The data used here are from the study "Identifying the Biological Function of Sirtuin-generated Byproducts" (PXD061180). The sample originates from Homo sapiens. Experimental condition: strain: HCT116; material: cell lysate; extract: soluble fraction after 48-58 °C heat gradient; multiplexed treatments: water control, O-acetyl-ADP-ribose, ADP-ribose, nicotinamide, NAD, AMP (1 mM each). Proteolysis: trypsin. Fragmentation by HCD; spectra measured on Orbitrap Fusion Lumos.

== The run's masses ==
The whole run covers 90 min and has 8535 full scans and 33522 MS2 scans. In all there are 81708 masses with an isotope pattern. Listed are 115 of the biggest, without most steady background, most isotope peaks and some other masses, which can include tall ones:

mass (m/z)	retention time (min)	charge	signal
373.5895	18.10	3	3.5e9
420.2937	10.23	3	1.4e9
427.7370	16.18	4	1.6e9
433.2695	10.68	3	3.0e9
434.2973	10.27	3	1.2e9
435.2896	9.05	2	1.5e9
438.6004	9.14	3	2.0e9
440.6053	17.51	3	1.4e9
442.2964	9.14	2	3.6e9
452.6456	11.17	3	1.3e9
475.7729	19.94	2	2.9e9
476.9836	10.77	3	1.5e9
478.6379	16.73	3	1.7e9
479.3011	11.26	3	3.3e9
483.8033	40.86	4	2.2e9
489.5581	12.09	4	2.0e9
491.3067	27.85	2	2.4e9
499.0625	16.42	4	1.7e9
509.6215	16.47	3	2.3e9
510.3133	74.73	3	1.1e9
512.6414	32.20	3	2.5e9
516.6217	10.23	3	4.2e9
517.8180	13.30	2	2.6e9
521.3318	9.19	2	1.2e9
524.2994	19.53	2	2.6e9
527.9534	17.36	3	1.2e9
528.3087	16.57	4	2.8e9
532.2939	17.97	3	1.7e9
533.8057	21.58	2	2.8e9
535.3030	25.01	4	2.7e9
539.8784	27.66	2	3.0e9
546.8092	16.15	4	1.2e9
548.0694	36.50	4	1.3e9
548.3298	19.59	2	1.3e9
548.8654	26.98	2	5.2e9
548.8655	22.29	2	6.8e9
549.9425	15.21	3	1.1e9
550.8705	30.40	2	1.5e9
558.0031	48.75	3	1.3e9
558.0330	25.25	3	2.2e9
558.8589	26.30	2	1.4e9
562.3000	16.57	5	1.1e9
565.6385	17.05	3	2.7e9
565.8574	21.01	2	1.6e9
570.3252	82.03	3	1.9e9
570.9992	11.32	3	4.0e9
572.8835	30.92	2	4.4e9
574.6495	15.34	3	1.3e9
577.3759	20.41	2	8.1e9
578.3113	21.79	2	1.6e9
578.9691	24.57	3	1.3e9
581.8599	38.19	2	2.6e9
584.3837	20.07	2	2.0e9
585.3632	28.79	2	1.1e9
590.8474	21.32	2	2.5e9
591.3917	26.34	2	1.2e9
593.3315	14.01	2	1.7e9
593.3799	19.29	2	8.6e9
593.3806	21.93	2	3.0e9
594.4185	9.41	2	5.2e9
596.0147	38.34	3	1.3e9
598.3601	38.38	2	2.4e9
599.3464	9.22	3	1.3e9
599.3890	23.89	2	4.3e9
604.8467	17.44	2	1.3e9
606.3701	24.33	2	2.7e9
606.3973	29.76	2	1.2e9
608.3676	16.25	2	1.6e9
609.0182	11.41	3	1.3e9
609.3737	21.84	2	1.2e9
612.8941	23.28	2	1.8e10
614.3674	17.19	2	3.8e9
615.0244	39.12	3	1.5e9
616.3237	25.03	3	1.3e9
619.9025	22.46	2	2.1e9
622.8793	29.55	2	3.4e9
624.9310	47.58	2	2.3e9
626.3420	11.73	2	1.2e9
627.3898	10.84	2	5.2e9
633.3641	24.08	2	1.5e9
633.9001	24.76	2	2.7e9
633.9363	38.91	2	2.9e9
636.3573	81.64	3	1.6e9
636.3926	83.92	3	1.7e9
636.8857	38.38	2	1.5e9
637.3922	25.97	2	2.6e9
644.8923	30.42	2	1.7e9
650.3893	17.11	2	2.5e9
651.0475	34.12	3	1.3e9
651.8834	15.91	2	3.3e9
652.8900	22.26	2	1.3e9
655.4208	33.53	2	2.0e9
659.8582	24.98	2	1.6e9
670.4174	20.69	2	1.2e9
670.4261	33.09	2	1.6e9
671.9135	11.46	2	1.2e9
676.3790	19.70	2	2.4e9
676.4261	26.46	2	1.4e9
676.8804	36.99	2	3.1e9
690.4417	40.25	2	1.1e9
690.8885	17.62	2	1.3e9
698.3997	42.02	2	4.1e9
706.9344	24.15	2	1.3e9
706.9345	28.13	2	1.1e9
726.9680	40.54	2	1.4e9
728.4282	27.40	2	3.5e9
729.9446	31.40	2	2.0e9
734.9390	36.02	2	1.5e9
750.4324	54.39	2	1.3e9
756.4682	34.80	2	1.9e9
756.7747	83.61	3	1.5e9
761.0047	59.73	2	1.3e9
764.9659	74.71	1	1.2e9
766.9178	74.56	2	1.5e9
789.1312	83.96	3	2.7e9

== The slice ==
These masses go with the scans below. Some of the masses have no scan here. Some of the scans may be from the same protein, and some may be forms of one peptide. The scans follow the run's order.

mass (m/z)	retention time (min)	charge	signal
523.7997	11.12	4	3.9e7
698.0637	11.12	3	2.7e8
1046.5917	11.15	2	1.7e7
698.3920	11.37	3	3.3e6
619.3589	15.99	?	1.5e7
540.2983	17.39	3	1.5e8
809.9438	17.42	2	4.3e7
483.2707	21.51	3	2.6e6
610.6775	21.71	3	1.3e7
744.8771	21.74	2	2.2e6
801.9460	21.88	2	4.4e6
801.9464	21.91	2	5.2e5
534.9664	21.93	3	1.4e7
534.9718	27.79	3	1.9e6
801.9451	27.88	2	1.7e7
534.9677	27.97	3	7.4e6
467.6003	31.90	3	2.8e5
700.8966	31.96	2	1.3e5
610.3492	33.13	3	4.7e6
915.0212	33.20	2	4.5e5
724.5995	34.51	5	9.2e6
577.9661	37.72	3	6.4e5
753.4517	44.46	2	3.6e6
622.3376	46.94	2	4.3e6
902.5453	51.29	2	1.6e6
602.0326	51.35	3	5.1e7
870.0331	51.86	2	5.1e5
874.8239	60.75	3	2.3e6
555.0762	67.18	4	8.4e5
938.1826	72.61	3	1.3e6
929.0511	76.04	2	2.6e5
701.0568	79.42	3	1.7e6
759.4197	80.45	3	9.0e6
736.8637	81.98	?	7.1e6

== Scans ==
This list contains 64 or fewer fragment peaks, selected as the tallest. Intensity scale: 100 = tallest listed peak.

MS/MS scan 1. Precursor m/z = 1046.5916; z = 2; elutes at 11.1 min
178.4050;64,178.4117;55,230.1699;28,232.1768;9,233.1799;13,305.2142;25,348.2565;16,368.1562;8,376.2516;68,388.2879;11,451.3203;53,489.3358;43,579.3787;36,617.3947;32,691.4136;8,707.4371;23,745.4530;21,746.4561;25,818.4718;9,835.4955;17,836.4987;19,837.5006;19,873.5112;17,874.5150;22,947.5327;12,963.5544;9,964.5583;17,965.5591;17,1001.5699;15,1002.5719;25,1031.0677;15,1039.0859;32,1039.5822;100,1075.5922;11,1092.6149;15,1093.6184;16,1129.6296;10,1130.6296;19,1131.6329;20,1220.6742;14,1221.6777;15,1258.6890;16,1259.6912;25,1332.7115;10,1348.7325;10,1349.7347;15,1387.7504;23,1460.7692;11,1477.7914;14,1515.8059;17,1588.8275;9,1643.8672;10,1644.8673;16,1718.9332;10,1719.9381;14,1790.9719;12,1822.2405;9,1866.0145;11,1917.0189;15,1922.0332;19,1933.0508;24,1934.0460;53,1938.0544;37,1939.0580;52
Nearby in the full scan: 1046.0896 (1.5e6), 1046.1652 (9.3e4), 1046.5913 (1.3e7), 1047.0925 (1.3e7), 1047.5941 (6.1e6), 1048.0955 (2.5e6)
Peaks accounted for: y1 +K[TMTpro] = 451.3203; y2 +Q = 579.3787; y3 +Q = 707.4371; y4 +Q = 835.4955; y5 +Q = 963.5544; b1 +[TMTpro]-A = 376.2516; b2 +L = 489.3358; b3 +Q = 617.3947; b4 +Q = 745.4530; b5 +Q = 873.5112; b6 +Q = 1001.5699; b7 +Q = 1129.6296; y4-17 = 818.4718; a1 = 348.2565; tag ion = 305.2142
Hits:
1. [TMTpro]-ALQQQQQQQQQK[TMTpro], probability 99%
Protein: GRB10-interacting GYF protein 2 (GIGYF2, Q6Y7W6)

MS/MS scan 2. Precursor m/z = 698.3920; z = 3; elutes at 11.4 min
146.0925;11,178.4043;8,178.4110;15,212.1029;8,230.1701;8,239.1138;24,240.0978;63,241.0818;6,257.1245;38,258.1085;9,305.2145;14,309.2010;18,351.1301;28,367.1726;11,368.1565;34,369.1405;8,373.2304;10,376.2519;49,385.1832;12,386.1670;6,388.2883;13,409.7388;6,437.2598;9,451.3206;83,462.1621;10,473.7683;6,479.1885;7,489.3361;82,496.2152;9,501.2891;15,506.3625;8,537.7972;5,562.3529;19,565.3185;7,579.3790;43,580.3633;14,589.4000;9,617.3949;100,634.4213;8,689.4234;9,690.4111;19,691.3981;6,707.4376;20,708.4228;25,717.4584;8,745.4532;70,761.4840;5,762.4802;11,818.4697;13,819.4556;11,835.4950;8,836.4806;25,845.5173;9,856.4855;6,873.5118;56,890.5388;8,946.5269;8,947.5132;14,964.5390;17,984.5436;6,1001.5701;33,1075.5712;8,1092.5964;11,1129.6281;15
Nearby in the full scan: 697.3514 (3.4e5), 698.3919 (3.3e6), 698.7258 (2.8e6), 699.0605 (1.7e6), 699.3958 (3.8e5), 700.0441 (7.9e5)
Peaks accounted for: y1 +K[TMTpro] = 451.3206; y2 +Q = 579.3790; y3 +Q = 707.4376; y4 +Q[Deamidated] = 836.4806; y5 +Q = 964.5390; y6 +Q = 1092.5964; b1 +[TMTpro]-A = 376.2519; b2 +L = 489.3361; b3 +Q = 617.3949; b4 +Q = 745.4532; b5 +Q = 873.5118; b6 +Q = 1001.5701; b7 +Q = 1129.6281; y2-17 = 562.3529; y3-18 = 689.4234; y3-17 = 690.4111; y4-18 = 818.4697; y4-17 = 819.4556; y5-17 = 947.5132; y6-17 = 1075.5712; b5-17 = 856.4855; b6-17 = 984.5436; a3 = 589.4000; a4 = 717.4584; a5 = 845.5173; internal-QQ = 257.1245; internal-QQ[Deamidated] = 258.1085; internal-QQQ = 385.1832; internal-QQQ[Deamidated] = 386.1670; tag ion = 305.2145
Hits:
1. [TMTpro]-ALQQQQQQQ[Deamidated]QQK[TMTpro], probability 50%
2. [TMTpro]-ALQQQQQQQQ[Deamidated]QK[TMTpro], probability 25%
3. [TMTpro]-ALQQQQQQQQQ[Deamidated]K[TMTpro], probability 20%
Protein: GRB10-interacting GYF protein 2 (GIGYF2, Q6Y7W6)

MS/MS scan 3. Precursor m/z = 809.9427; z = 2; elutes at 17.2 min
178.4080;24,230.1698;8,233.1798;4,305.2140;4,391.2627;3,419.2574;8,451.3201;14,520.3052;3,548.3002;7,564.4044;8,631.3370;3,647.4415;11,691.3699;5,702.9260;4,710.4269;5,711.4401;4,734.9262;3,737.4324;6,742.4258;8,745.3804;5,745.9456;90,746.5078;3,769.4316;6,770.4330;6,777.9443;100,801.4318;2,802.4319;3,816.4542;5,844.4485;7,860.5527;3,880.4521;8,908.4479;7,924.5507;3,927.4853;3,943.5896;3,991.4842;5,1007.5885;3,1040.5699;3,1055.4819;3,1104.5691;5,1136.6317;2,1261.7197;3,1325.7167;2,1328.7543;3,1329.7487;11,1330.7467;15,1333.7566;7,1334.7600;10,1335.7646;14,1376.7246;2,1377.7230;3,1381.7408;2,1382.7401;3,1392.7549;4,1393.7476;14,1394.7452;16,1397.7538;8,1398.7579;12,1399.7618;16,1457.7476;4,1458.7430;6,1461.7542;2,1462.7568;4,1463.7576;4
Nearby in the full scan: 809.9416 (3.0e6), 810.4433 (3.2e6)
Peaks accounted for: y1 +K[TMTpro] = 451.3201; y2 +L = 564.4044; y3 +M[Oxidation] = 711.4401; y5 +NV = 924.5507; b1 +[TMTpro]-N = 419.2574; b2 +E = 548.3002; b5 +M[Oxidation]NV = 908.4479; b6 +M[Oxidation] = 1055.4819; y3-64 = 647.4415; y4-64 = 746.5078; y5-64 = 860.5527; y6-64 = 1007.5885; y7-64 = 1136.6317; b3-64 = 631.3370; b4-64 = 745.3804; b5-64 = 844.4485; b6-64 = 991.4842; b7-64 = 1104.5691; a1 = 391.2627; a2 = 520.3052; a5 = 880.4521; precursor-64^2 = 777.9443; precursor-17^2 = 801.4318; tag ion = 305.2140
Hits:
1. [TMTpro]-NEM[Oxidation]NVM[Oxidation]LK[TMTpro], probability 90%
Protein: Inositol monophosphatase 1 (IMPA1, P29218)

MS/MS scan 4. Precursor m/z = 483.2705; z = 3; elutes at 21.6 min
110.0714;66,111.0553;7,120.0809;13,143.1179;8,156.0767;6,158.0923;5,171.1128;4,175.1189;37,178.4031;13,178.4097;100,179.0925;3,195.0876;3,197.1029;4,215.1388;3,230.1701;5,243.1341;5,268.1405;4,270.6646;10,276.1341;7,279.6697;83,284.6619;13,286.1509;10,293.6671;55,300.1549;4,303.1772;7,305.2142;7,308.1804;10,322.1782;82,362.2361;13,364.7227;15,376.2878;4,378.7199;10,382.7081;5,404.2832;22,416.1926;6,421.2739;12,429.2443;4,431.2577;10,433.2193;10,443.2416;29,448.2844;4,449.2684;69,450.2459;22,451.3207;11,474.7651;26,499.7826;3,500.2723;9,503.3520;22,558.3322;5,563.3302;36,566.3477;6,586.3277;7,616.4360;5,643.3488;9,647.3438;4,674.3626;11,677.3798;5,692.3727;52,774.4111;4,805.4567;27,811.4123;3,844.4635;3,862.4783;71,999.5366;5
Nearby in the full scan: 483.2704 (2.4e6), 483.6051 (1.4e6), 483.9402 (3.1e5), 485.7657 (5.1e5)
Peaks accounted for: y1 +R = 175.1189; y2 +Q = 303.1772; y3 +F = 450.2459; y4 +I = 563.3302; y5 +E = 692.3727; y6 +L = 805.4567; y7 +G = 862.4783; y8 +H = 999.5366; y8^2 = 500.2723; b1 +[TMTpro]-G = 362.2361; b2 +S = 449.2684; b3 +H = 586.3277; b3^2 = 293.6671; b4 +G = 643.3488; b4^2 = 322.1782; b5^2 +L = 378.7199; b6^2 +E = 443.2416; b7^2 +I = 499.7826; y1-17 = 158.0923; y2-17 = 286.1509; y3-17 = 433.2193; y5-18 = 674.3626; y7-18 = 844.4635; b2-18 = 431.2577; b3-18^2 = 284.6619; a2 = 421.2739; a3 = 558.3322; internal-GL-28 = 143.1179; internal-GL = 171.1128; internal-HG = 195.0876; internal-LE-28 = 215.1388; internal-LE = 243.1341; internal-FQ = 276.1341; internal-GLE = 300.1549; H immonium = 110.0714; F immonium = 120.0809; tag ion = 305.2142
Hits:
1. [TMTpro]-GSHGLEIFQR, probability 99%
Protein: Dickkopf-related protein 1 (DKK1, O94907) (or a close relative)

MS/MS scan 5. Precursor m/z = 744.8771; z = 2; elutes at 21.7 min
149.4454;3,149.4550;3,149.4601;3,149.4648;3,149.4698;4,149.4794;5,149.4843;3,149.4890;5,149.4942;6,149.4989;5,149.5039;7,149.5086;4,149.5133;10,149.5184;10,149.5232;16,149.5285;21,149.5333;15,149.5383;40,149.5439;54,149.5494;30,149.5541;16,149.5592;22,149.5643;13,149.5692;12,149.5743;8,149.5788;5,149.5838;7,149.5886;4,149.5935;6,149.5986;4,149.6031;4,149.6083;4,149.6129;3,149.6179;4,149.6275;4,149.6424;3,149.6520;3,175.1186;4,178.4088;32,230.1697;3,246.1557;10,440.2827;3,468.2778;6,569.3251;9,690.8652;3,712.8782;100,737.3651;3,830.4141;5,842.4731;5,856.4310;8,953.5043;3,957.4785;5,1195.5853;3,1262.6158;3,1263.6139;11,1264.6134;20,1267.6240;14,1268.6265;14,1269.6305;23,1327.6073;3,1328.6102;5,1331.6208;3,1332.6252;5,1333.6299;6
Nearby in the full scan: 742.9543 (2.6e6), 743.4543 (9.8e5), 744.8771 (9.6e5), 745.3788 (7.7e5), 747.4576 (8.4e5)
Peaks accounted for: y1 +R = 175.1186; y2 +A = 246.1557; b1 +[TMTpro]-Y = 468.2778; b2 +T = 569.3251; y8-64 = 856.4310; y9-64 = 957.4785; b6-64 = 953.5043; a1 = 440.2827; precursor-64^2 = 712.8782
Hits:
1. [TMTpro]-YTPM[Oxidation]FGPEAR, probability 90%
Protein: Sphingomyelin phosphodiesterase 4 (SMPD4, Q9NXE4)

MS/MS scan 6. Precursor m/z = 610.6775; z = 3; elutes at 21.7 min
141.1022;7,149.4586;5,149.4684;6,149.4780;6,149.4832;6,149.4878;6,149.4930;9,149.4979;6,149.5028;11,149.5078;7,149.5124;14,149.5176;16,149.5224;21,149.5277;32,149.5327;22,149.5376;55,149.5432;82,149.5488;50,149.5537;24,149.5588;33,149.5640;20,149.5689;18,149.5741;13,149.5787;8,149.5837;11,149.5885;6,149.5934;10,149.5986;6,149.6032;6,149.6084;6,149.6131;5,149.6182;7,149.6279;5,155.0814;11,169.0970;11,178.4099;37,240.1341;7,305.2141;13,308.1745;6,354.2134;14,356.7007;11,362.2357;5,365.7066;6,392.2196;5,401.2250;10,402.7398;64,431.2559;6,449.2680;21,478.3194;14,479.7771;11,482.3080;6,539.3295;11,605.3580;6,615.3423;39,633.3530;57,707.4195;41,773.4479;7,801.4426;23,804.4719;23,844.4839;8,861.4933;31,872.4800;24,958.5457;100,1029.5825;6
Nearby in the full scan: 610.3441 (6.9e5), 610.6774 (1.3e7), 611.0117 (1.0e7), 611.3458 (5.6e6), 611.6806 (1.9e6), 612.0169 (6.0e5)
Peaks accounted for: y4 = 482.3080; y5 +G = 539.3295; y7 +PA = 707.4195; y7^2 = 354.2134; y8 +P = 804.4719; y8^2 = 402.7398; y9 +G = 861.4933; y10 +P = 958.5457; y10^2 = 479.7771; y11 +A = 1029.5825; b1 +[TMTpro]-G = 362.2357; b2 +S = 449.2680; b4 +PS = 633.3530; b6 +PA = 801.4426; b7 +A = 872.4800; b4-18 = 615.3423; a4 = 605.3580; a6 = 773.4479; a7 = 844.4839; internal-PA-28 = 141.1022; internal-PG = 155.0814; internal-PA = 169.0970; internal-PAA = 240.1341; tag ion = 305.2141
Hits:
1. [TMTpro]-GSPSPAAPGPPAGPLPR, probability 99%
Protein: Capping protein, Arp2/3 and myosin-I linker protein 2 (CARMIL2, Q6F5E8)

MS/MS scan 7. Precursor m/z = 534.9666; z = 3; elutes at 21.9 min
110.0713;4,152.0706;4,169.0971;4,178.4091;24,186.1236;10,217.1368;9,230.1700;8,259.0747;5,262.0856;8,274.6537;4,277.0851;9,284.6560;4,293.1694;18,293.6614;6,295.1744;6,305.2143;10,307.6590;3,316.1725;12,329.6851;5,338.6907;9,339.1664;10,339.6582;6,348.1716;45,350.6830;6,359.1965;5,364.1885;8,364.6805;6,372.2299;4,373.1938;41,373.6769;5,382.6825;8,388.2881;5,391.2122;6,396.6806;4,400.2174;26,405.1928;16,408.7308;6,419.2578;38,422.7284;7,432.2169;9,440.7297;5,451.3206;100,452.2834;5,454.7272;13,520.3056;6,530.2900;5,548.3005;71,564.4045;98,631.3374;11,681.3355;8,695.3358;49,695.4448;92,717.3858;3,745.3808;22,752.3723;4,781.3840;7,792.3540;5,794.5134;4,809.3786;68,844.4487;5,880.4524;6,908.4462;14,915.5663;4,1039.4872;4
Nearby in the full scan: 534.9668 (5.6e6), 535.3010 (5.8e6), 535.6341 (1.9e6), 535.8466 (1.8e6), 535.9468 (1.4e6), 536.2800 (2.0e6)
Relative to scan 3, the neutral mass is about 15.99 Da lighter. The peaks in common include scan 3's b1, b2, b5, y1 and y2. Moved by the same mass: that scan's b6 to 1039.4872, y3 to 695.4448.
Peaks accounted for: y1 +K[TMTpro] = 451.3206; y2 +L = 564.4045; y3 +M = 695.4448; y4 +V = 794.5134; b1 +[TMTpro]-N = 419.2578; b2 +E = 548.3005; b3 +M[Oxidation] = 695.3358; b4 +N = 809.3786; b5 +V = 908.4462; b6 +M = 1039.4872; b2-18 = 530.2900; b3-64 = 631.3374; b4-64 = 745.3808; b4-17 = 792.3540; b5-64 = 844.4487; a2 = 520.3056; a4 = 781.3840; a5 = 880.4524; internal-EM[Oxidation]-18 = 259.0747; internal-M[Oxidation]N = 262.0856; internal-EM[Oxidation] = 277.0851; tag ion = 305.2143
Hits:
1. [TMTpro]-NEM[Oxidation]NVMLK[TMTpro], probability 99%
Protein: Inositol monophosphatase 1 (IMPA1, P29218)

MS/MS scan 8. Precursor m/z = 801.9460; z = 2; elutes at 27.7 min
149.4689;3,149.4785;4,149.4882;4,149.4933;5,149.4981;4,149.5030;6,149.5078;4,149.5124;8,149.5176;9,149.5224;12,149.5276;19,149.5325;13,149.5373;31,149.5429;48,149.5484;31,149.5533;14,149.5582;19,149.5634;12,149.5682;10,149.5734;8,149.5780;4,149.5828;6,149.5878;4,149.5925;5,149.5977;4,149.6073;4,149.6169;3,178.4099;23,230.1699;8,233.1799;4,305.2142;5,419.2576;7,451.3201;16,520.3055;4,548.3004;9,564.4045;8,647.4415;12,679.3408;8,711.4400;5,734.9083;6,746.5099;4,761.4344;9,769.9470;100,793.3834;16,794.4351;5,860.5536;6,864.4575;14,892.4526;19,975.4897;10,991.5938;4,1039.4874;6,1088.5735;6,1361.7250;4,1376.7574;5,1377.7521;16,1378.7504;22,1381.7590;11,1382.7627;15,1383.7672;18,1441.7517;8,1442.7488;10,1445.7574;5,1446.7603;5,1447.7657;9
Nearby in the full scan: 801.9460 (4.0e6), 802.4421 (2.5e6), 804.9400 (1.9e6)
The same neutral mass as scan 7, at another charge, but 6 min later. A modification may sit on another residue here, which would move the fragments between the two sites. Shared peaks include scan 7's b1, b2, b6, y1 and y2.
Peaks accounted for: y1 +K[TMTpro] = 451.3201; y2 +L = 564.4045; y3 +M[Oxidation] = 711.4400; b1 +[TMTpro]-N = 419.2576; b2 +E = 548.3004; b3 +M = 679.3408; b4 +N = 793.3834; b5 +V = 892.4526; b6 +M[Oxidation] = 1039.4874; y3-64 = 647.4415; y4-64 = 746.5099; y5-64 = 860.5536; y6-64 = 991.5938; b6-64 = 975.4897; b7-64 = 1088.5735; a2 = 520.3055; a5 = 864.4575; precursor-64^2 = 769.9470; tag ion = 305.2142
Hits:
1. [TMTpro]-NEMNVM[Oxidation]LK[TMTpro], probability 90%
Protein: Inositol monophosphatase 1 (IMPA1, P29218)

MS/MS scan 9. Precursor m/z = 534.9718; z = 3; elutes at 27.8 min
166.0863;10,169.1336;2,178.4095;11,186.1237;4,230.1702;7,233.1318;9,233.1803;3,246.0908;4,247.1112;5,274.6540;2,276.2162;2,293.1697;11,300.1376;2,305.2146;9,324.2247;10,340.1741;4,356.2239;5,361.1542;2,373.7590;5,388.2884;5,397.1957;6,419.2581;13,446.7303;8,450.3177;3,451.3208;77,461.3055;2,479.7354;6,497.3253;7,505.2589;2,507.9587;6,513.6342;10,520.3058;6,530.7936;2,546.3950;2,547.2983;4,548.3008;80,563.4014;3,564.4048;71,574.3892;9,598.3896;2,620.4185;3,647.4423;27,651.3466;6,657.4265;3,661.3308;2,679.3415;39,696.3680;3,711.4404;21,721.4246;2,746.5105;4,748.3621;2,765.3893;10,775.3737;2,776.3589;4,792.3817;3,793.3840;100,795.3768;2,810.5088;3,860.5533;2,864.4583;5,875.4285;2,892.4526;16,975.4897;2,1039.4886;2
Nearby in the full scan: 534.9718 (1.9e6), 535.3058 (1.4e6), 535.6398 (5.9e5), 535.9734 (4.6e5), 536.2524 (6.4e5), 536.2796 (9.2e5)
Same precursor as scan 7, but 6 min later. A modification may sit on another residue here, which would move the fragments between the two sites. Shared peaks include that scan's b1, b2, b6, y1 and y2.
Peaks accounted for: y1 +K[TMTpro] = 451.3208; y2 +L = 564.4048; y3 +M[Oxidation] = 711.4404; y3^2 = 356.2239; y4 +V = 810.5088; b1 +[TMTpro]-N = 419.2581; b2 +E = 548.3008; b3 +M = 679.3415; b4 +N = 793.3840; b5 +V = 892.4526; b6 +M[Oxidation] = 1039.4886; y2-18 = 546.3950; y3-64 = 647.4423; y3-64^2 = 324.2247; y4-64 = 746.5105; y5-64 = 860.5533; b3-18 = 661.3308; b4-18 = 775.3737; b4-17 = 776.3589; b5-17 = 875.4285; b6-64 = 975.4897; a2 = 520.3058; a3 = 651.3466; a4 = 765.3893; a5 = 864.4583; precursor-64^3 = 513.6342; internal-MN = 246.0908; internal-VM[Oxidation] = 247.1112; internal-NVM[Oxidation] = 361.1542; tag ion = 305.2146
Hits:
1. [TMTpro]-NEMNVM[Oxidation]LK[TMTpro], probability 90%
Protein: Inositol monophosphatase 1 (IMPA1, P29218)

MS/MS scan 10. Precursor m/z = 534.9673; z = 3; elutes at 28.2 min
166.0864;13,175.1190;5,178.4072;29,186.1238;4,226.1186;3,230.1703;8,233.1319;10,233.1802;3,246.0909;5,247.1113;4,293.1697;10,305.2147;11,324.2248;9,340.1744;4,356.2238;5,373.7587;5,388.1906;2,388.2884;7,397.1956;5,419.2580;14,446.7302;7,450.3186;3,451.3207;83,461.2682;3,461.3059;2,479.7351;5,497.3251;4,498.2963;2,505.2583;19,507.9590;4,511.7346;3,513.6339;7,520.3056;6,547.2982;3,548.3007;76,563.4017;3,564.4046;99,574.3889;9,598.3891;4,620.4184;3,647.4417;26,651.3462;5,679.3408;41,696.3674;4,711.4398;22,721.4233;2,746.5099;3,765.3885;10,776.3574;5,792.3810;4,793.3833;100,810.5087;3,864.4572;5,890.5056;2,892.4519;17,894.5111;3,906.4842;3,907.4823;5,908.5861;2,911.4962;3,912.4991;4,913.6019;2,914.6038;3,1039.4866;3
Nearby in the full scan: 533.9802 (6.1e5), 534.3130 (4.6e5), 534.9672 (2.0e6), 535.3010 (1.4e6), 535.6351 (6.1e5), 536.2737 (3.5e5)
Same precursor as scan 7, but 6 min later. A modification may sit on another residue here, which would move the fragments between the two sites. Recurring here: scan 7's b1, b2, b6, y1 and y2.
Peaks accounted for: y1 +K[TMTpro] = 451.3207; y2 +L = 564.4046; y3 +M[Oxidation] = 711.4398; y3^2 = 356.2238; y4 +V = 810.5087; b1 +[TMTpro]-N = 419.2580; b2 +E = 548.3007; b3 +M = 679.3408; b4 +N = 793.3833; b5 +V = 892.4519; b6 +M[Oxidation] = 1039.4866; y3-64 = 647.4417; y3-64^2 = 324.2248; y4-64 = 746.5099; b4-17 = 776.3574; a2 = 520.3056; a3 = 651.3462; a4 = 765.3885; a5 = 864.4572; precursor-64^3 = 513.6339; internal-MN = 246.0909; internal-VM[Oxidation] = 247.1113; tag ion = 305.2147
Hits:
1. [TMTpro]-NEMNVM[Oxidation]LK[TMTpro], probability 99%
Protein: Inositol monophosphatase 1 (IMPA1, P29218)

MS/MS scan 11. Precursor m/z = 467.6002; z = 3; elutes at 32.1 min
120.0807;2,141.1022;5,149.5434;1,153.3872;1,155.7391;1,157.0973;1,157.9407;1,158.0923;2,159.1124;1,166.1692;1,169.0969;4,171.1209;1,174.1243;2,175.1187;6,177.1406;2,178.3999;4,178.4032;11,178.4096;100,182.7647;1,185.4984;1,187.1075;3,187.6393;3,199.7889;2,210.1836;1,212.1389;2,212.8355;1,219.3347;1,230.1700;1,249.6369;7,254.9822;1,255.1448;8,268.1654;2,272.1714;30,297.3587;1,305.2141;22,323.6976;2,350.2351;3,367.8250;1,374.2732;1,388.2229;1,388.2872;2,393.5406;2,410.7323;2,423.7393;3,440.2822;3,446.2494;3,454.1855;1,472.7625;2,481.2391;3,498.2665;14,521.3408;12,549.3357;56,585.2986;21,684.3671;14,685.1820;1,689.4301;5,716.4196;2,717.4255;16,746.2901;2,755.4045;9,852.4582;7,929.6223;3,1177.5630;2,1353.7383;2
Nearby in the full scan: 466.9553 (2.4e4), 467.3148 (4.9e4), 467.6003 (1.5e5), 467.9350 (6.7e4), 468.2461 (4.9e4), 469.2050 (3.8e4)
Peaks accounted for: y1 +R = 175.1187; y2 +P = 272.1714; y4 +PE = 498.2665; y4^2 = 249.6369; y5 +S = 585.2986; y6 +V = 684.3671; y7 +A = 755.4045; y8 +P = 852.4582; b2 +[TMTpro]-PF = 549.3357; b4 +PA = 717.4255; y1-17 = 158.0923; y2-17 = 255.1448; y4-17 = 481.2391; a1 = 374.2732; a2 = 521.3408; a4 = 689.4301; internal-PA-28 = 141.1022; internal-VS-28 = 159.1124; internal-PA = 169.0969; internal-VS = 187.1075; internal-PAV = 268.1654; F immonium = 120.0807; tag ion = 305.2141
Hits:
1. [TMTpro]-PFPAVSPEPR, probability 99%
Protein: Chromosome alignment-maintaining phosphoprotein 1 (CHAMP1, Q96JM3)

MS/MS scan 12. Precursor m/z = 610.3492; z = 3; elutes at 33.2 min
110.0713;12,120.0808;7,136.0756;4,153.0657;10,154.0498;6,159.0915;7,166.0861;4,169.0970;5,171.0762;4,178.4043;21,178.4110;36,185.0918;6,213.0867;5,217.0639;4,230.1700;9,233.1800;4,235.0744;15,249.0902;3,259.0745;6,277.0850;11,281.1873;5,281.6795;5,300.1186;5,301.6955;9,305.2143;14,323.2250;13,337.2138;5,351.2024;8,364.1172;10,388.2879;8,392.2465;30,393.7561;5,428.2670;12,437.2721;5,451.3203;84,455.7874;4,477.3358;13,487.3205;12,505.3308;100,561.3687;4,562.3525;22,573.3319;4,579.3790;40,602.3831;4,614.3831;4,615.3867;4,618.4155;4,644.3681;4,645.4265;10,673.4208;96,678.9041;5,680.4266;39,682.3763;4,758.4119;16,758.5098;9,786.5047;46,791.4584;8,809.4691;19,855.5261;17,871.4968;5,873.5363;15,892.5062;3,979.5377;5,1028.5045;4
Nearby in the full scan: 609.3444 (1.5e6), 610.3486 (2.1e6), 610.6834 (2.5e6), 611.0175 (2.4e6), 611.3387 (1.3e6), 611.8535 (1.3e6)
Peaks accounted for: y1 +K[TMTpro] = 451.3203; y2 +Q = 579.3790; y3 +T = 680.4266; y4 +E = 809.4691; b1 +[TMTpro]-S = 392.2465; b2 +I = 505.3308; b3 +P = 602.3831; b4 +A = 673.4208; b5 +L = 786.5047; b6 +S = 873.5363; y2-18 = 561.3687; y2-17 = 562.3525; y2-17^2 = 281.6795; y4-18 = 791.4584; y5-64 = 892.5062; y6-64 = 979.5377; b2-18 = 487.3205; b6-18 = 855.5261; a2 = 477.3358; a4 = 645.4265; a5 = 758.5098; internal-PA = 169.0970; internal-SM[Oxidation]-18 = 217.0639; internal-SM[Oxidation] = 235.0744; internal-M[Oxidation]E-28 = 249.0902; internal-M[Oxidation]E-18 = 259.0745; internal-M[Oxidation]E = 277.0850; internal-SM[Oxidation]E = 364.1172; tag ion = 305.2143
Hits:
1. [TMTpro]-SIPALSM[Oxidation]ETQK[TMTpro], probability 99%
Protein: Chromosome alignment-maintaining phosphoprotein 1 (CHAMP1, Q96JM3)

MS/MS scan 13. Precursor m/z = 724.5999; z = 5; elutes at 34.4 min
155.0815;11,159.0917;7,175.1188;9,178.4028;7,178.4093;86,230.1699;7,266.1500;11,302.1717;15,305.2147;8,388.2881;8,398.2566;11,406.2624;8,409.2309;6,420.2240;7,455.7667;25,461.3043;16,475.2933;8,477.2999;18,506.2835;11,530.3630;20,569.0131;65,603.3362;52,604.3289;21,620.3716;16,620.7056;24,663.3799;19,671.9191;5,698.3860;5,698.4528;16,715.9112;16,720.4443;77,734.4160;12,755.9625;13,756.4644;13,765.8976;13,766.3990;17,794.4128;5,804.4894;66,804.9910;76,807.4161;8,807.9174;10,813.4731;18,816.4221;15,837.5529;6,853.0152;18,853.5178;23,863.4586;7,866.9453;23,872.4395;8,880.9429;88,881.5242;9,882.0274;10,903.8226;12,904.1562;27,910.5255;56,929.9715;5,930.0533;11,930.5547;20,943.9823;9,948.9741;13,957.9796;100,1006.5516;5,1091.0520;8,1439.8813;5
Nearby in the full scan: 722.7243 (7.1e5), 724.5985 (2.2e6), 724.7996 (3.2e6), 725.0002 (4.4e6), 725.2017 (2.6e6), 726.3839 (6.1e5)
Peaks accounted for: y1 +R = 175.1188; y3 +PH = 409.2309; y4 +P = 506.2835; y5 +P = 603.3362; y5^2 = 302.1717; y7 +PL = 813.4731; y8 +P = 910.5255; y8^2 = 455.7667; y9^2 +K[TMTpro] = 671.9191; y10 +P = 1439.8813; y10^2 = 720.4443; y11^2 +A = 755.9625; y12^2 +P = 804.4894; y13^2 +P = 853.0152; y13^3 = 569.0131; y14^2 +G = 881.5242; y15^2 +P = 930.0533; y15^3 = 620.3716; b1 +[TMTpro]-T = 406.2624; b2 +A = 477.2999; b3 +W = 663.3799; b4 +A = 734.4160; b5 +E = 863.4586; b8^2 +TSR = 604.3289; b11^2 +PPE = 765.8976; b12^2 +T = 816.4221; b13^2 +E = 880.9429; b15^2 +PG = 957.9796; b20^3 = 903.8226; b12-18^2 = 807.4161; b15-18^2 = 948.9741; internal-PG = 155.0815; internal-PPA = 266.1500; internal-PGPPA = 420.2240; internal-PK[TMTpro] = 530.3630; internal-PAPK[TMTpro] = 698.4528; internal-PK[TMTpro]PPL = 837.5529; W immonium = 159.0917; tag ion = 305.2147; y15^3+i = 620.7056; y11^2+i = 756.4644; b11^2+i = 766.3990; y12^2+i = 804.9910; b12-18^2+i = 807.9174; y13^2+i = 853.5178; y14^2+i = 882.0274; b20^3+i = 904.1562; y15^2+i = 930.5547
Hits:
1. [TMTpro]-TAWAETSRPPETEPGPPAPK[TMTpro]PPLPPPHR, probability 99%
Protein: Protein PRRC2A (PRRC2A, P48634)

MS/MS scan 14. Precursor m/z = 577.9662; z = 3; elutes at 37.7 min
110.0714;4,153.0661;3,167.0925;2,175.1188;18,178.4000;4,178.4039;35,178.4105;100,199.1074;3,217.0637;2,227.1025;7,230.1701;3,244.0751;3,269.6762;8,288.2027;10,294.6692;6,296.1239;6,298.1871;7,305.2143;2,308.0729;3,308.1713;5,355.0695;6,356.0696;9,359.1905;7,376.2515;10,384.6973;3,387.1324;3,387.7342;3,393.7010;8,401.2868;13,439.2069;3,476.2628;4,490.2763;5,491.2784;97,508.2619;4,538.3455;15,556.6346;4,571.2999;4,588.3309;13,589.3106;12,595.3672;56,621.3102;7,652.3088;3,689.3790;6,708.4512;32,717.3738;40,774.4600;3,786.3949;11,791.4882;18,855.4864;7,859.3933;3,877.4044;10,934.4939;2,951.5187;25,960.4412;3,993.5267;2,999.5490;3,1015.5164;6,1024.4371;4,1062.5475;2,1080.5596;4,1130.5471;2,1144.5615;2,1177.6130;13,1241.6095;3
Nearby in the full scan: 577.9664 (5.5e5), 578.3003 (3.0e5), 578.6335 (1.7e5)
Peaks accounted for: y1 +R = 175.1188; y2 +L = 288.2027; y3 +L = 401.2868; y4 +H = 538.3455; y4^2 = 269.6762; y5 +G = 595.3672; y5^2 = 298.1871; y6 +L = 708.4512; y7 +M[Oxidation] = 855.4864; y8 +C[Carbamidomethyl] = 1015.5164; y8^2 = 508.2619; y9 +E = 1144.5615; y10 +P = 1241.6095; y10^2 = 621.3102; b1 +[TMTpro]-A = 376.2515; b2 +D = 491.2784; b3 +P = 588.3309; b4 +E = 717.3738; b5 +C[Carbamidomethyl] = 877.4044; b6 +M[Oxidation] = 1024.4371; y7-64 = 791.4882; y8-64 = 951.5187; y8-64^2 = 476.2628; y9-64 = 1080.5596; y10-64 = 1177.6130; y10-64^2 = 589.3106; b5-18 = 859.3933; b6-64 = 960.4412; b8-64 = 1130.5471; a4 = 689.3790; precursor-64^3 = 556.6346; internal-PE-28 = 199.1074; internal-PE = 227.1025; internal-C[Carbamidomethyl]M[Oxidation] = 308.0729; internal-LGH = 308.1713; internal-PEC[Carbamidomethyl] = 387.1324; H immonium = 110.0714; tag ion = 305.2143
Hits:
1. [TMTpro]-ADPEC[Carbamidomethyl]M[Oxidation]LGHLLR, probability 99%
Protein: DDB1- and CUL4-associated factor 1 (DCAF1, Q9Y4B6)

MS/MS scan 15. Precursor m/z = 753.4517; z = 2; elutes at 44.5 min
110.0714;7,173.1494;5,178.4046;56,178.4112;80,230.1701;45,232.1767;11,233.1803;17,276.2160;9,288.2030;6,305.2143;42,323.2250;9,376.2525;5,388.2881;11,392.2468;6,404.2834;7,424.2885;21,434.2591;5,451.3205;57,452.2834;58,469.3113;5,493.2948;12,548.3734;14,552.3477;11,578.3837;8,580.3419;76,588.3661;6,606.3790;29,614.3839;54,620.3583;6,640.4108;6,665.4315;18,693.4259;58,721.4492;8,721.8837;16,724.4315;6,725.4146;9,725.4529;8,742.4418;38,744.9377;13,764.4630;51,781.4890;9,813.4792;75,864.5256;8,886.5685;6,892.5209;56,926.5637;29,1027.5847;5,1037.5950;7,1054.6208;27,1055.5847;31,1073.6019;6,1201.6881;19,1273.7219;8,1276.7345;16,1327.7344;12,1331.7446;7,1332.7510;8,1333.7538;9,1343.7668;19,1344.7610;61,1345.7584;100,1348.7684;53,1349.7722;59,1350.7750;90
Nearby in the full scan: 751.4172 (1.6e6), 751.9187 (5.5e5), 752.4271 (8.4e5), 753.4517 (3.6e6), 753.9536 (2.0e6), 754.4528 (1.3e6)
Peaks accounted for: y1 +K[TMTpro] = 451.3205; y2 +Y = 614.3839; y3 +Q = 742.4418; y4 +A = 813.4792; y5 +I = 926.5637; y6 +Q = 1054.6208; b1 +[TMTpro]-F = 452.2834; b2 +Q = 580.3419; b3 +I = 693.4259; b4 +A = 764.4630; b5 +Q = 892.5209; b6 +Y = 1055.5847; y3-18 = 724.4315; y3-17 = 725.4146; y6-17 = 1037.5950; a1 = 424.2885; a2 = 552.3477; a3 = 665.4315; a5 = 864.5256; a6 = 1027.5847; precursor-17^2 = 744.9377; tag ion = 305.2143
Hits:
1. [TMTpro]-FQIAQYK[TMTpro], probability 99%
Protein: Thymidine kinase, cytosolic (TK1, P04183)

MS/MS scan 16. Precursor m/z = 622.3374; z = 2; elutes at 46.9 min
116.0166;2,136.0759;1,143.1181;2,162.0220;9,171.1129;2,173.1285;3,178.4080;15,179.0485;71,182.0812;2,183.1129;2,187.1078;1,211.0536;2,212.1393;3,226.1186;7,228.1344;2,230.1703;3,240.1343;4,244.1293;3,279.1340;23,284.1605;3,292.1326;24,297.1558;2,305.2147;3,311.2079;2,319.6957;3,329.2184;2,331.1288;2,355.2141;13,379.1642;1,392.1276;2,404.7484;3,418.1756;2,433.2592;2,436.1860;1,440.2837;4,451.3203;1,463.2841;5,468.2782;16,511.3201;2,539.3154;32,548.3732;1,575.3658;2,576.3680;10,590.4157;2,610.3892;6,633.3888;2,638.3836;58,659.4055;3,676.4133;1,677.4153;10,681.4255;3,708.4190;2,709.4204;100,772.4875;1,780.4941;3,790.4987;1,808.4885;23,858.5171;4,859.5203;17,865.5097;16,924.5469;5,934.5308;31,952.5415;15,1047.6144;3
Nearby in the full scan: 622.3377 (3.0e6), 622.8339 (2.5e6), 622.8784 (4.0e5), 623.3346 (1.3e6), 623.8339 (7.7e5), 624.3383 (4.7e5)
Peaks accounted for: y1 +C[Carbamidomethyl] = 179.0485; y2 +L = 292.1326; y3 +S = 379.1642; y4 +G = 436.1860; b1 +[TMTpro]-Y = 468.2782; b2 +A = 539.3154; b3 +V = 638.3836; b4 +A = 709.4204; b5 +V = 808.4885; b6 +G = 865.5097; b7 +S = 952.5415; y4-18 = 418.1756; b7-18 = 934.5308; b8-18 = 1047.6144; a1 = 440.2837; a2 = 511.3201; a3 = 610.3892; a4 = 681.4255; a5 = 780.4941; a7 = 924.5469; internal-AV-28 = 143.1181; internal-AV = 171.1129; internal-VGS-18 = 226.1186; internal-AVG = 228.1344; internal-VGS = 244.1293; Y immonium = 136.0759; tag ion = 305.2147
Hits:
1. [TMTpro]-YAVAVGSLC[Carbamidomethyl], probability 99%
Protein: High affinity cationic amino acid transporter 1 (SLC7A1, P30825)

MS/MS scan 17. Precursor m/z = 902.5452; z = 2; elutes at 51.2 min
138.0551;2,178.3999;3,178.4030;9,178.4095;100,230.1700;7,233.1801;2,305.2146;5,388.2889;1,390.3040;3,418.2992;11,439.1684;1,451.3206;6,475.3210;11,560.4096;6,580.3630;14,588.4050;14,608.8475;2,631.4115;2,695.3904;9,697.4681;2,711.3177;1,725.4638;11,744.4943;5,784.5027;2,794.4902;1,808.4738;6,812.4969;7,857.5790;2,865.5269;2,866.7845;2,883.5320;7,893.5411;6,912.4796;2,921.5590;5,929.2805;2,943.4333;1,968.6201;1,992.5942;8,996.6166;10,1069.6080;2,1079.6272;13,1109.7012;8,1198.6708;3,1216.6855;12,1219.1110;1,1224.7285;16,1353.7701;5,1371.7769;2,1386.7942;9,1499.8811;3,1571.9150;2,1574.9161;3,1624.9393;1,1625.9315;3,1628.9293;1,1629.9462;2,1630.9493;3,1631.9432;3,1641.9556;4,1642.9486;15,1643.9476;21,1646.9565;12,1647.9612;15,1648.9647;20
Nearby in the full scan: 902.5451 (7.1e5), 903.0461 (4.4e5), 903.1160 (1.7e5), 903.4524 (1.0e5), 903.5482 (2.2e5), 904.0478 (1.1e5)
Peaks accounted for: y1 +K[TMTpro] = 451.3206; y2 +E = 580.3630; y3 +D = 695.3904; y4 +L = 808.4738; y5 +L = 921.5590; y6 +A = 992.5942; y7 +S = 1079.6272; y8 +H = 1216.6855; y8^2 = 608.8475; y10 +GI = 1386.7942; b1 +[TMTpro]-L = 418.2992; b2 +G = 475.3210; b3 +I = 588.4050; b4 +H = 725.4638; b5 +S = 812.4969; b6 +A = 883.5320; b7 +L = 996.6166; b8 +L = 1109.7012; b9 +D = 1224.7285; b10 +E = 1353.7701; y8-18 = 1198.6708; b5-18 = 794.4902; b6-18 = 865.5269; a1 = 390.3040; a3 = 560.4096; a4 = 697.4681; a5 = 784.5027; a7 = 968.6201; precursor-18^2 = 893.5411; tag ion = 305.2146
Hits:
1. [TMTpro]-LGIHSALLDEK[TMTpro], probability 99%
Protein: Glutaredoxin-related protein 5, mitochondrial (GLRX5, Q86SX6)

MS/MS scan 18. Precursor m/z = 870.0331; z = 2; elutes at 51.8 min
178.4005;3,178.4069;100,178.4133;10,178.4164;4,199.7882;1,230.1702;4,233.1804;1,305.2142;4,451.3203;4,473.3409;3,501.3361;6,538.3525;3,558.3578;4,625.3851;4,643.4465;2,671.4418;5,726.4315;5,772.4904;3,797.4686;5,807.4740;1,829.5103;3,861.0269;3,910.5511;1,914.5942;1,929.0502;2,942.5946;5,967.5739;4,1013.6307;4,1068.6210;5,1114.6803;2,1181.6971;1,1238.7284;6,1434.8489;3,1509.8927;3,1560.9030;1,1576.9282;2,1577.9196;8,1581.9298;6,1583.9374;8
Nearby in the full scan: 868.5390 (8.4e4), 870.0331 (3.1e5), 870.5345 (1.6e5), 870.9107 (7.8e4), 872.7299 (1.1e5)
Peaks accounted for: y1 +K[TMTpro] = 451.3203; y2 +S = 538.3525; y3 +S = 625.3851; y4 +T = 726.4315; y5 +A = 797.4686; y6 +L = 910.5511; y7 +G = 967.5739; y8 +T = 1068.6210; y9 +L = 1181.6971; y10 +G = 1238.7284; b2 +[TMTpro]-PV = 501.3361; b3 +G = 558.3578; b4 +L = 671.4418; b5 +T = 772.4904; b6 +G = 829.5103; b7 +L = 942.5946; b8 +A = 1013.6307; b9 +T = 1114.6803; a2 = 473.3409; a4 = 643.4465; a7 = 914.5942; precursor-18^2 = 861.0269; tag ion = 305.2142
Hits:
1. [TMTpro]-PVGLTGLATSSK[TMTpro], probability 99%
Protein: Integrator complex subunit 12 (INTS12, Q96CB8)

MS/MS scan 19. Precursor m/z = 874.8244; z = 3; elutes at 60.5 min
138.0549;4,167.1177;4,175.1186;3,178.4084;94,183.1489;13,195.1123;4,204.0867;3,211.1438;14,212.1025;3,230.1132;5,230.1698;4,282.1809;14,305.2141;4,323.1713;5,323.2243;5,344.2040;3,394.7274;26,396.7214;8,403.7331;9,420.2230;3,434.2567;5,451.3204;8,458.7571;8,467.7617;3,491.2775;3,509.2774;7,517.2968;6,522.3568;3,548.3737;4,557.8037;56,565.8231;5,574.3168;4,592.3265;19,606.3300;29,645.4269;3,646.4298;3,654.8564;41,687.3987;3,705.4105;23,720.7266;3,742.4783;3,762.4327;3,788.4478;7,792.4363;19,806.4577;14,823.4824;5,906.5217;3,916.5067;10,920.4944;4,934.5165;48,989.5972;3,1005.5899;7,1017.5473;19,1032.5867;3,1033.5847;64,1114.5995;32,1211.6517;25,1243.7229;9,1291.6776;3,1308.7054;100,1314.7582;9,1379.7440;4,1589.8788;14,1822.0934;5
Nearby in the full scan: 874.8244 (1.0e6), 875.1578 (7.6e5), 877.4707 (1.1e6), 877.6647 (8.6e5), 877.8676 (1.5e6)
Peaks accounted for: y1 +R = 175.1186; y8 = 792.4363; y8^2 = 396.7214; y10 +GA = 920.4944; y11 +P = 1017.5473; y11^2 = 509.2774; y12 +P = 1114.5995; y12^2 = 557.8037; y13 +P = 1211.6517; y13^2 = 606.3300; y14 +P = 1308.7054; y14^2 = 654.8564; y15 +A = 1379.7440; y17 +PL = 1589.8788; b1 +[TMTpro]-E = 434.2567; b2 +G = 491.2775; b3 +T = 592.3265; b4 +L = 705.4105; b5 +T = 806.4577; b6 +Q = 934.5165; b7 +V = 1033.5847; b9 +PL = 1243.7229; b10 +A = 1314.7582; y14-17 = 1291.6776; b3-18 = 574.3168; b4-18 = 687.3987; b5-18 = 788.4478; b6-18 = 916.5067; a6 = 906.5217; a7 = 1005.5899; internal-PP-28 = 167.1177; internal-PL-28 = 183.1489; internal-PP = 195.1123; internal-PL = 211.1438; internal-TQ-18 = 212.1025; internal-TQ = 230.1132; internal-PLA = 282.1809; internal-PPGA = 323.1713; internal-PPPGA = 420.2230; tag ion = 305.2141
Hits:
1. [TMTpro]-EGTLTQVPLAPPPPGAPPSPAPAR, probability 99%
Protein: Protein PRRC2A (PRRC2A, P48634)

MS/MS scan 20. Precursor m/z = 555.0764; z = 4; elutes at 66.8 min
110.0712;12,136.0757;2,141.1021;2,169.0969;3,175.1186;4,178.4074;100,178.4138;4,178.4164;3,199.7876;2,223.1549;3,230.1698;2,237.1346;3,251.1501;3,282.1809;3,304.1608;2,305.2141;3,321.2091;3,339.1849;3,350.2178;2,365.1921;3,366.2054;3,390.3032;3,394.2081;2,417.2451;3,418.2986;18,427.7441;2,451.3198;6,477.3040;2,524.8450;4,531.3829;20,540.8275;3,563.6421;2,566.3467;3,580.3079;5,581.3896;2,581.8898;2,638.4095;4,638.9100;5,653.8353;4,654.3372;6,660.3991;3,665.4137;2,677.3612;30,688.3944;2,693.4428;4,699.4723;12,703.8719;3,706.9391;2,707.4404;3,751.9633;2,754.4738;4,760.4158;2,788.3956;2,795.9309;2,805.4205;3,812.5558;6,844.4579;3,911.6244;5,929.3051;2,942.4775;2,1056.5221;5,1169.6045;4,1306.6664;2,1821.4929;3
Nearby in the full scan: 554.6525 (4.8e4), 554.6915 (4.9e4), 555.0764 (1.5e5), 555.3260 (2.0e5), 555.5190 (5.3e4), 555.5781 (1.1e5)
Peaks accounted for: y1 +R = 175.1186; y2 +E = 304.1608; y3 +L = 417.2451; y4 +Y = 580.3079; y5 +P = 677.3612; y5^2 = 339.1849; y6 +Q = 805.4205; y7 +H = 942.4775; y8 +N = 1056.5221; y9 +I = 1169.6045; y10 +H = 1306.6664; y10^2 = 653.8353; b1 +[TMTpro]-L = 418.2986; b2 +L = 531.3829; b4 +PA = 699.4723; b5 +I = 812.5558; b6 +V = 911.6244; b7^2 +H = 524.8450; b8^2 +I = 581.3896; b9^2 +N = 638.4095; b10^2 +H = 706.9391; y6-17 = 788.3956; y6-18^2 = 394.2081; a1 = 390.3032; internal-PA-28 = 141.1021; internal-PA = 169.0969; internal-HI-28 = 223.1549; internal-VH = 237.1346; internal-HI = 251.1501; internal-LPA = 282.1809; internal-IVH = 350.2178; internal-HIN = 365.1921; H immonium = 110.0712; Y immonium = 136.0757; tag ion = 305.2141; b8^2+i = 581.8898; b9^2+i = 638.9100; y10^2+i = 654.3372; b10^2+i = 707.4404
Hits:
1. [TMTpro]-LLPAIVHINHQPYLER, probability 99%
Protein: Probable ATP-dependent RNA helicase DDX17 (DDX17, Q92841)

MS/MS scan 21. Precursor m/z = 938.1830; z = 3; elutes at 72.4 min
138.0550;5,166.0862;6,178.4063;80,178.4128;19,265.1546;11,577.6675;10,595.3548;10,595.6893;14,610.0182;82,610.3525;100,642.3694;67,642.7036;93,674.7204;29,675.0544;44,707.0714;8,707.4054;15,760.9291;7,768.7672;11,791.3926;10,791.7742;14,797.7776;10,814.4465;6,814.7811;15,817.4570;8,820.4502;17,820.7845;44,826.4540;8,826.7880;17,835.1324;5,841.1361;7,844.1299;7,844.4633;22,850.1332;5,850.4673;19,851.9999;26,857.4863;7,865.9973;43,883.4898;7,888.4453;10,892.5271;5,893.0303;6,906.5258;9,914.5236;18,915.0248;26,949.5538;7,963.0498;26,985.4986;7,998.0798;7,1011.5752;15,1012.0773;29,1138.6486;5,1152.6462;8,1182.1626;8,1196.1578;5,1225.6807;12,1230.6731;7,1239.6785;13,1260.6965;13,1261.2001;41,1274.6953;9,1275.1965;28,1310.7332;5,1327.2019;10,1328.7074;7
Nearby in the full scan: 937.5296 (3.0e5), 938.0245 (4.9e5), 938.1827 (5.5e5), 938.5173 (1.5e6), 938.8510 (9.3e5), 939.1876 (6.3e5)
Peaks accounted for: y1 +F = 166.0862; y2 +V = 265.1546; y8 = 791.3926; y9 +P = 888.4453; y10 +P = 985.4986; b11^2 = 760.9291; b13^2 +PL = 865.9973; b14^2 +P = 914.5236; b15^2 +P = 963.0498; b16^2 +P = 1011.5752; b22^2 = 1274.6953; b13-17^2 = 857.4863; b21-17^2 = 1230.6731; b14^2+i = 915.0248; b16^2+i = 1012.0773
Hits:
1. [TMTpro]-SRPPEERPPGLPLPPPPPSSSAVF, probability 90%
Protein: Protein PRRC2A (PRRC2A, P48634)

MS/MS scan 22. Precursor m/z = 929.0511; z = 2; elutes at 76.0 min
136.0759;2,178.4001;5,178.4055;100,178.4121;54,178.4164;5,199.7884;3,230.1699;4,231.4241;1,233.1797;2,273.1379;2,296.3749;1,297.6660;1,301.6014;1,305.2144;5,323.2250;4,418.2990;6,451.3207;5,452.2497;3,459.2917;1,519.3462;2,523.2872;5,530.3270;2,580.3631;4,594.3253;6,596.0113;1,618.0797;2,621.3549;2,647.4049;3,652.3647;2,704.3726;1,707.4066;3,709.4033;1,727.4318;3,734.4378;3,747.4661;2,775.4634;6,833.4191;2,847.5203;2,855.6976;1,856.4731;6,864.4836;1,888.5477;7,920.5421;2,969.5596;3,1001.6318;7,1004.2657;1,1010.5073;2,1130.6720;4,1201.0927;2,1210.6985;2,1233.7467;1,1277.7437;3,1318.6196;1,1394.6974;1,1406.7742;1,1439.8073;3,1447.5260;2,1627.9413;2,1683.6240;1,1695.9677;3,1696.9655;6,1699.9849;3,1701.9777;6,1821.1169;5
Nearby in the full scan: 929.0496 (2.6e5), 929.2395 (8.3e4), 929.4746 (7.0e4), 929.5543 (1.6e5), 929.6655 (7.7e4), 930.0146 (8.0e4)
Peaks accounted for: y1 +K[TMTpro] = 451.3207; y2 +E = 580.3631; y3 +F = 727.4318; y4 +E = 856.4731; y5 +I = 969.5596; y7 +QL = 1210.6985; y9 +TQ = 1439.8073; b1 +[TMTpro]-L = 418.2990; b2 +T = 519.3462; b3 +Q = 647.4049; b4 +Q = 775.4634; b5 +L = 888.5477; b6 +I = 1001.6318; b7 +E = 1130.6720; b8 +F = 1277.7437; b9 +E = 1406.7742; a4 = 747.4661; precursor-17^2 = 920.5421; tag ion = 305.2144
Hits:
1. [TMTpro]-LTQQLIEFEK[TMTpro], probability 99%
Protein: Dynamin-binding protein (DNMBP, Q6XZF7)

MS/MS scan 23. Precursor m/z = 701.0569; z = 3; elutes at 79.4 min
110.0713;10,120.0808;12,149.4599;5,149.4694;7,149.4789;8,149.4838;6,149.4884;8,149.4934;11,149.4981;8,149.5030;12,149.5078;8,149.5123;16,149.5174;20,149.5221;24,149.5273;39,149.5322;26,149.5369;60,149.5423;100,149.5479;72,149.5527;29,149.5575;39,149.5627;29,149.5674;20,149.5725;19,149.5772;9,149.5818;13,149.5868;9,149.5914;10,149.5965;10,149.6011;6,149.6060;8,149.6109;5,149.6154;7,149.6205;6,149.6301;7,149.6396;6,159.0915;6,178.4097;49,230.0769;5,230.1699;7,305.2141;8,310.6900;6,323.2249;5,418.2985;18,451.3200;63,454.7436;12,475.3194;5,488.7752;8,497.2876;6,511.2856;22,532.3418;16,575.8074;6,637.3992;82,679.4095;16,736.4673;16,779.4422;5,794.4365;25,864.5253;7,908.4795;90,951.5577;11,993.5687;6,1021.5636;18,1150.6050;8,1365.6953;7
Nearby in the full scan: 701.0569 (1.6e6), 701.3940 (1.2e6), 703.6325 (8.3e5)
Peaks accounted for: y1 +K[TMTpro] = 451.3200; y2 +W = 637.3992; y3 +V = 736.4673; y5 +GA = 864.5253; y6 +S = 951.5577; b1 +[TMTpro]-L = 418.2985; b2 +G = 475.3194; b3 +G = 532.3418; b4 +F = 679.4095; b5 +D = 794.4365; b6 +N = 908.4795; b7 +I = 1021.5636; b8 +E = 1150.6050; b11 +SGA = 1365.6953; y2-17^2 = 310.6900; a7 = 993.5687; F immonium = 120.0808; W immonium = 159.0915; tag ion = 305.2141
Hits:
1. [TMTpro]-LGGFDNIESGAVWK[TMTpro], probability 99%
Protein: AT-rich interactive domain-containing protein 4B (ARID4B, Q4LE39)

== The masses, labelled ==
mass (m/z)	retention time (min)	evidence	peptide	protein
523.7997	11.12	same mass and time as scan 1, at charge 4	[TMTpro]-ALQQQQQQQQQK[TMTpro]	GIGYF2
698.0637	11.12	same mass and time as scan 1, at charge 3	[TMTpro]-ALQQQQQQQQQK[TMTpro]	GIGYF2
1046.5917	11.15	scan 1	[TMTpro]-ALQQQQQQQQQK[TMTpro]	GIGYF2
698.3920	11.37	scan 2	[TMTpro]-ALQQQQQQQ[Deamidated]QQK[TMTpro] (site uncertain)	GIGYF2
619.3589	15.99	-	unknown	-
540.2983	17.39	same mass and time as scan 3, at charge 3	[TMTpro]-NEM[Oxidation]NVM[Oxidation]LK[TMTpro]	IMPA1
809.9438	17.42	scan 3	[TMTpro]-NEM[Oxidation]NVM[Oxidation]LK[TMTpro]	IMPA1
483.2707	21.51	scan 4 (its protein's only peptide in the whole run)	[TMTpro]-GSHGLEIFQR	DKK1 (or a close relative) (rests on one peptide)
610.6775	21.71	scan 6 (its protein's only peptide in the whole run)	[TMTpro]-GSPSPAAPGPPAGPLPR	CARMIL2 (rests on one peptide)
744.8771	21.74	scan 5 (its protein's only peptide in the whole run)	[TMTpro]-YTPM[Oxidation]FGPEAR	SMPD4 (rests on one peptide)
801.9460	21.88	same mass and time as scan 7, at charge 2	[TMTpro]-NEM[Oxidation]NVMLK[TMTpro]	IMPA1
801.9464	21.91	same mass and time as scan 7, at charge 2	[TMTpro]-NEM[Oxidation]NVMLK[TMTpro]	IMPA1
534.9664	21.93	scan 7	[TMTpro]-NEM[Oxidation]NVMLK[TMTpro]	IMPA1
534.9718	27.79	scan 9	[TMTpro]-NEMNVM[Oxidation]LK[TMTpro]	IMPA1
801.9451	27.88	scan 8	[TMTpro]-NEMNVM[Oxidation]LK[TMTpro]	IMPA1
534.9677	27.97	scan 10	[TMTpro]-NEMNVM[Oxidation]LK[TMTpro]	IMPA1
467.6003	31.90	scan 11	[TMTpro]-PFPAVSPEPR	CHAMP1
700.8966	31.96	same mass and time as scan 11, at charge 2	[TMTpro]-PFPAVSPEPR	CHAMP1
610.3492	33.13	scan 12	[TMTpro]-SIPALSM[Oxidation]ETQK[TMTpro]	CHAMP1
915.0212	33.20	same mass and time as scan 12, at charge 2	[TMTpro]-SIPALSM[Oxidation]ETQK[TMTpro]	CHAMP1
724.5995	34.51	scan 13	[TMTpro]-TAWAETSRPPETEPGPPAPK[TMTpro]PPLPPPHR	PRRC2A
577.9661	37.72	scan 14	[TMTpro]-ADPEC[Carbamidomethyl]M[Oxidation]LGHLLR	DCAF1
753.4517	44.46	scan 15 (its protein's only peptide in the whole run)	[TMTpro]-FQIAQYK[TMTpro]	TK1 (rests on one peptide)
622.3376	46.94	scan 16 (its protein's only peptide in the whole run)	[TMTpro]-YAVAVGSLC[Carbamidomethyl]	SLC7A1 (rests on one peptide)
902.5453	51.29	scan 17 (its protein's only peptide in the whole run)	[TMTpro]-LGIHSALLDEK[TMTpro]	GLRX5 (rests on one peptide)
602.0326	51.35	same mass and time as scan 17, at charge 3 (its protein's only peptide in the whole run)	[TMTpro]-LGIHSALLDEK[TMTpro]	GLRX5 (rests on one peptide)
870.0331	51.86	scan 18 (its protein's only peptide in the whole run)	[TMTpro]-PVGLTGLATSSK[TMTpro]	INTS12 (rests on one peptide)
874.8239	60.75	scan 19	[TMTpro]-EGTLTQVPLAPPPPGAPPSPAPAR	PRRC2A
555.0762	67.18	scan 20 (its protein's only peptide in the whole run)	[TMTpro]-LLPAIVHINHQPYLER	DDX17 (rests on one peptide)
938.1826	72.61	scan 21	[TMTpro]-SRPPEERPPGLPLPPPPPSSSAVF	PRRC2A
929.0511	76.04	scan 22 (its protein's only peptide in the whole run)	[TMTpro]-LTQQLIEFEK[TMTpro]	DNMBP (rests on one peptide)
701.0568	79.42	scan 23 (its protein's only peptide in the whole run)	[TMTpro]-LGGFDNIESGAVWK[TMTpro]	ARID4B (rests on one peptide)
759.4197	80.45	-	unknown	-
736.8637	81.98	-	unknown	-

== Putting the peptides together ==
- Scans 11 and 12: 2 peptides of Chromosome alignment-maintaining phosphoprotein 1 (CHAMP1, Q96JM3). These scans cover residues 126-136 and 292-301 of its 812 residues.
- Scans 13, 19 and 21: 3 peptides of Protein PRRC2A (PRRC2A, P48634). These scans cover residues 390-417, 1129-1152 and 1440-1463 of its 2157 residues.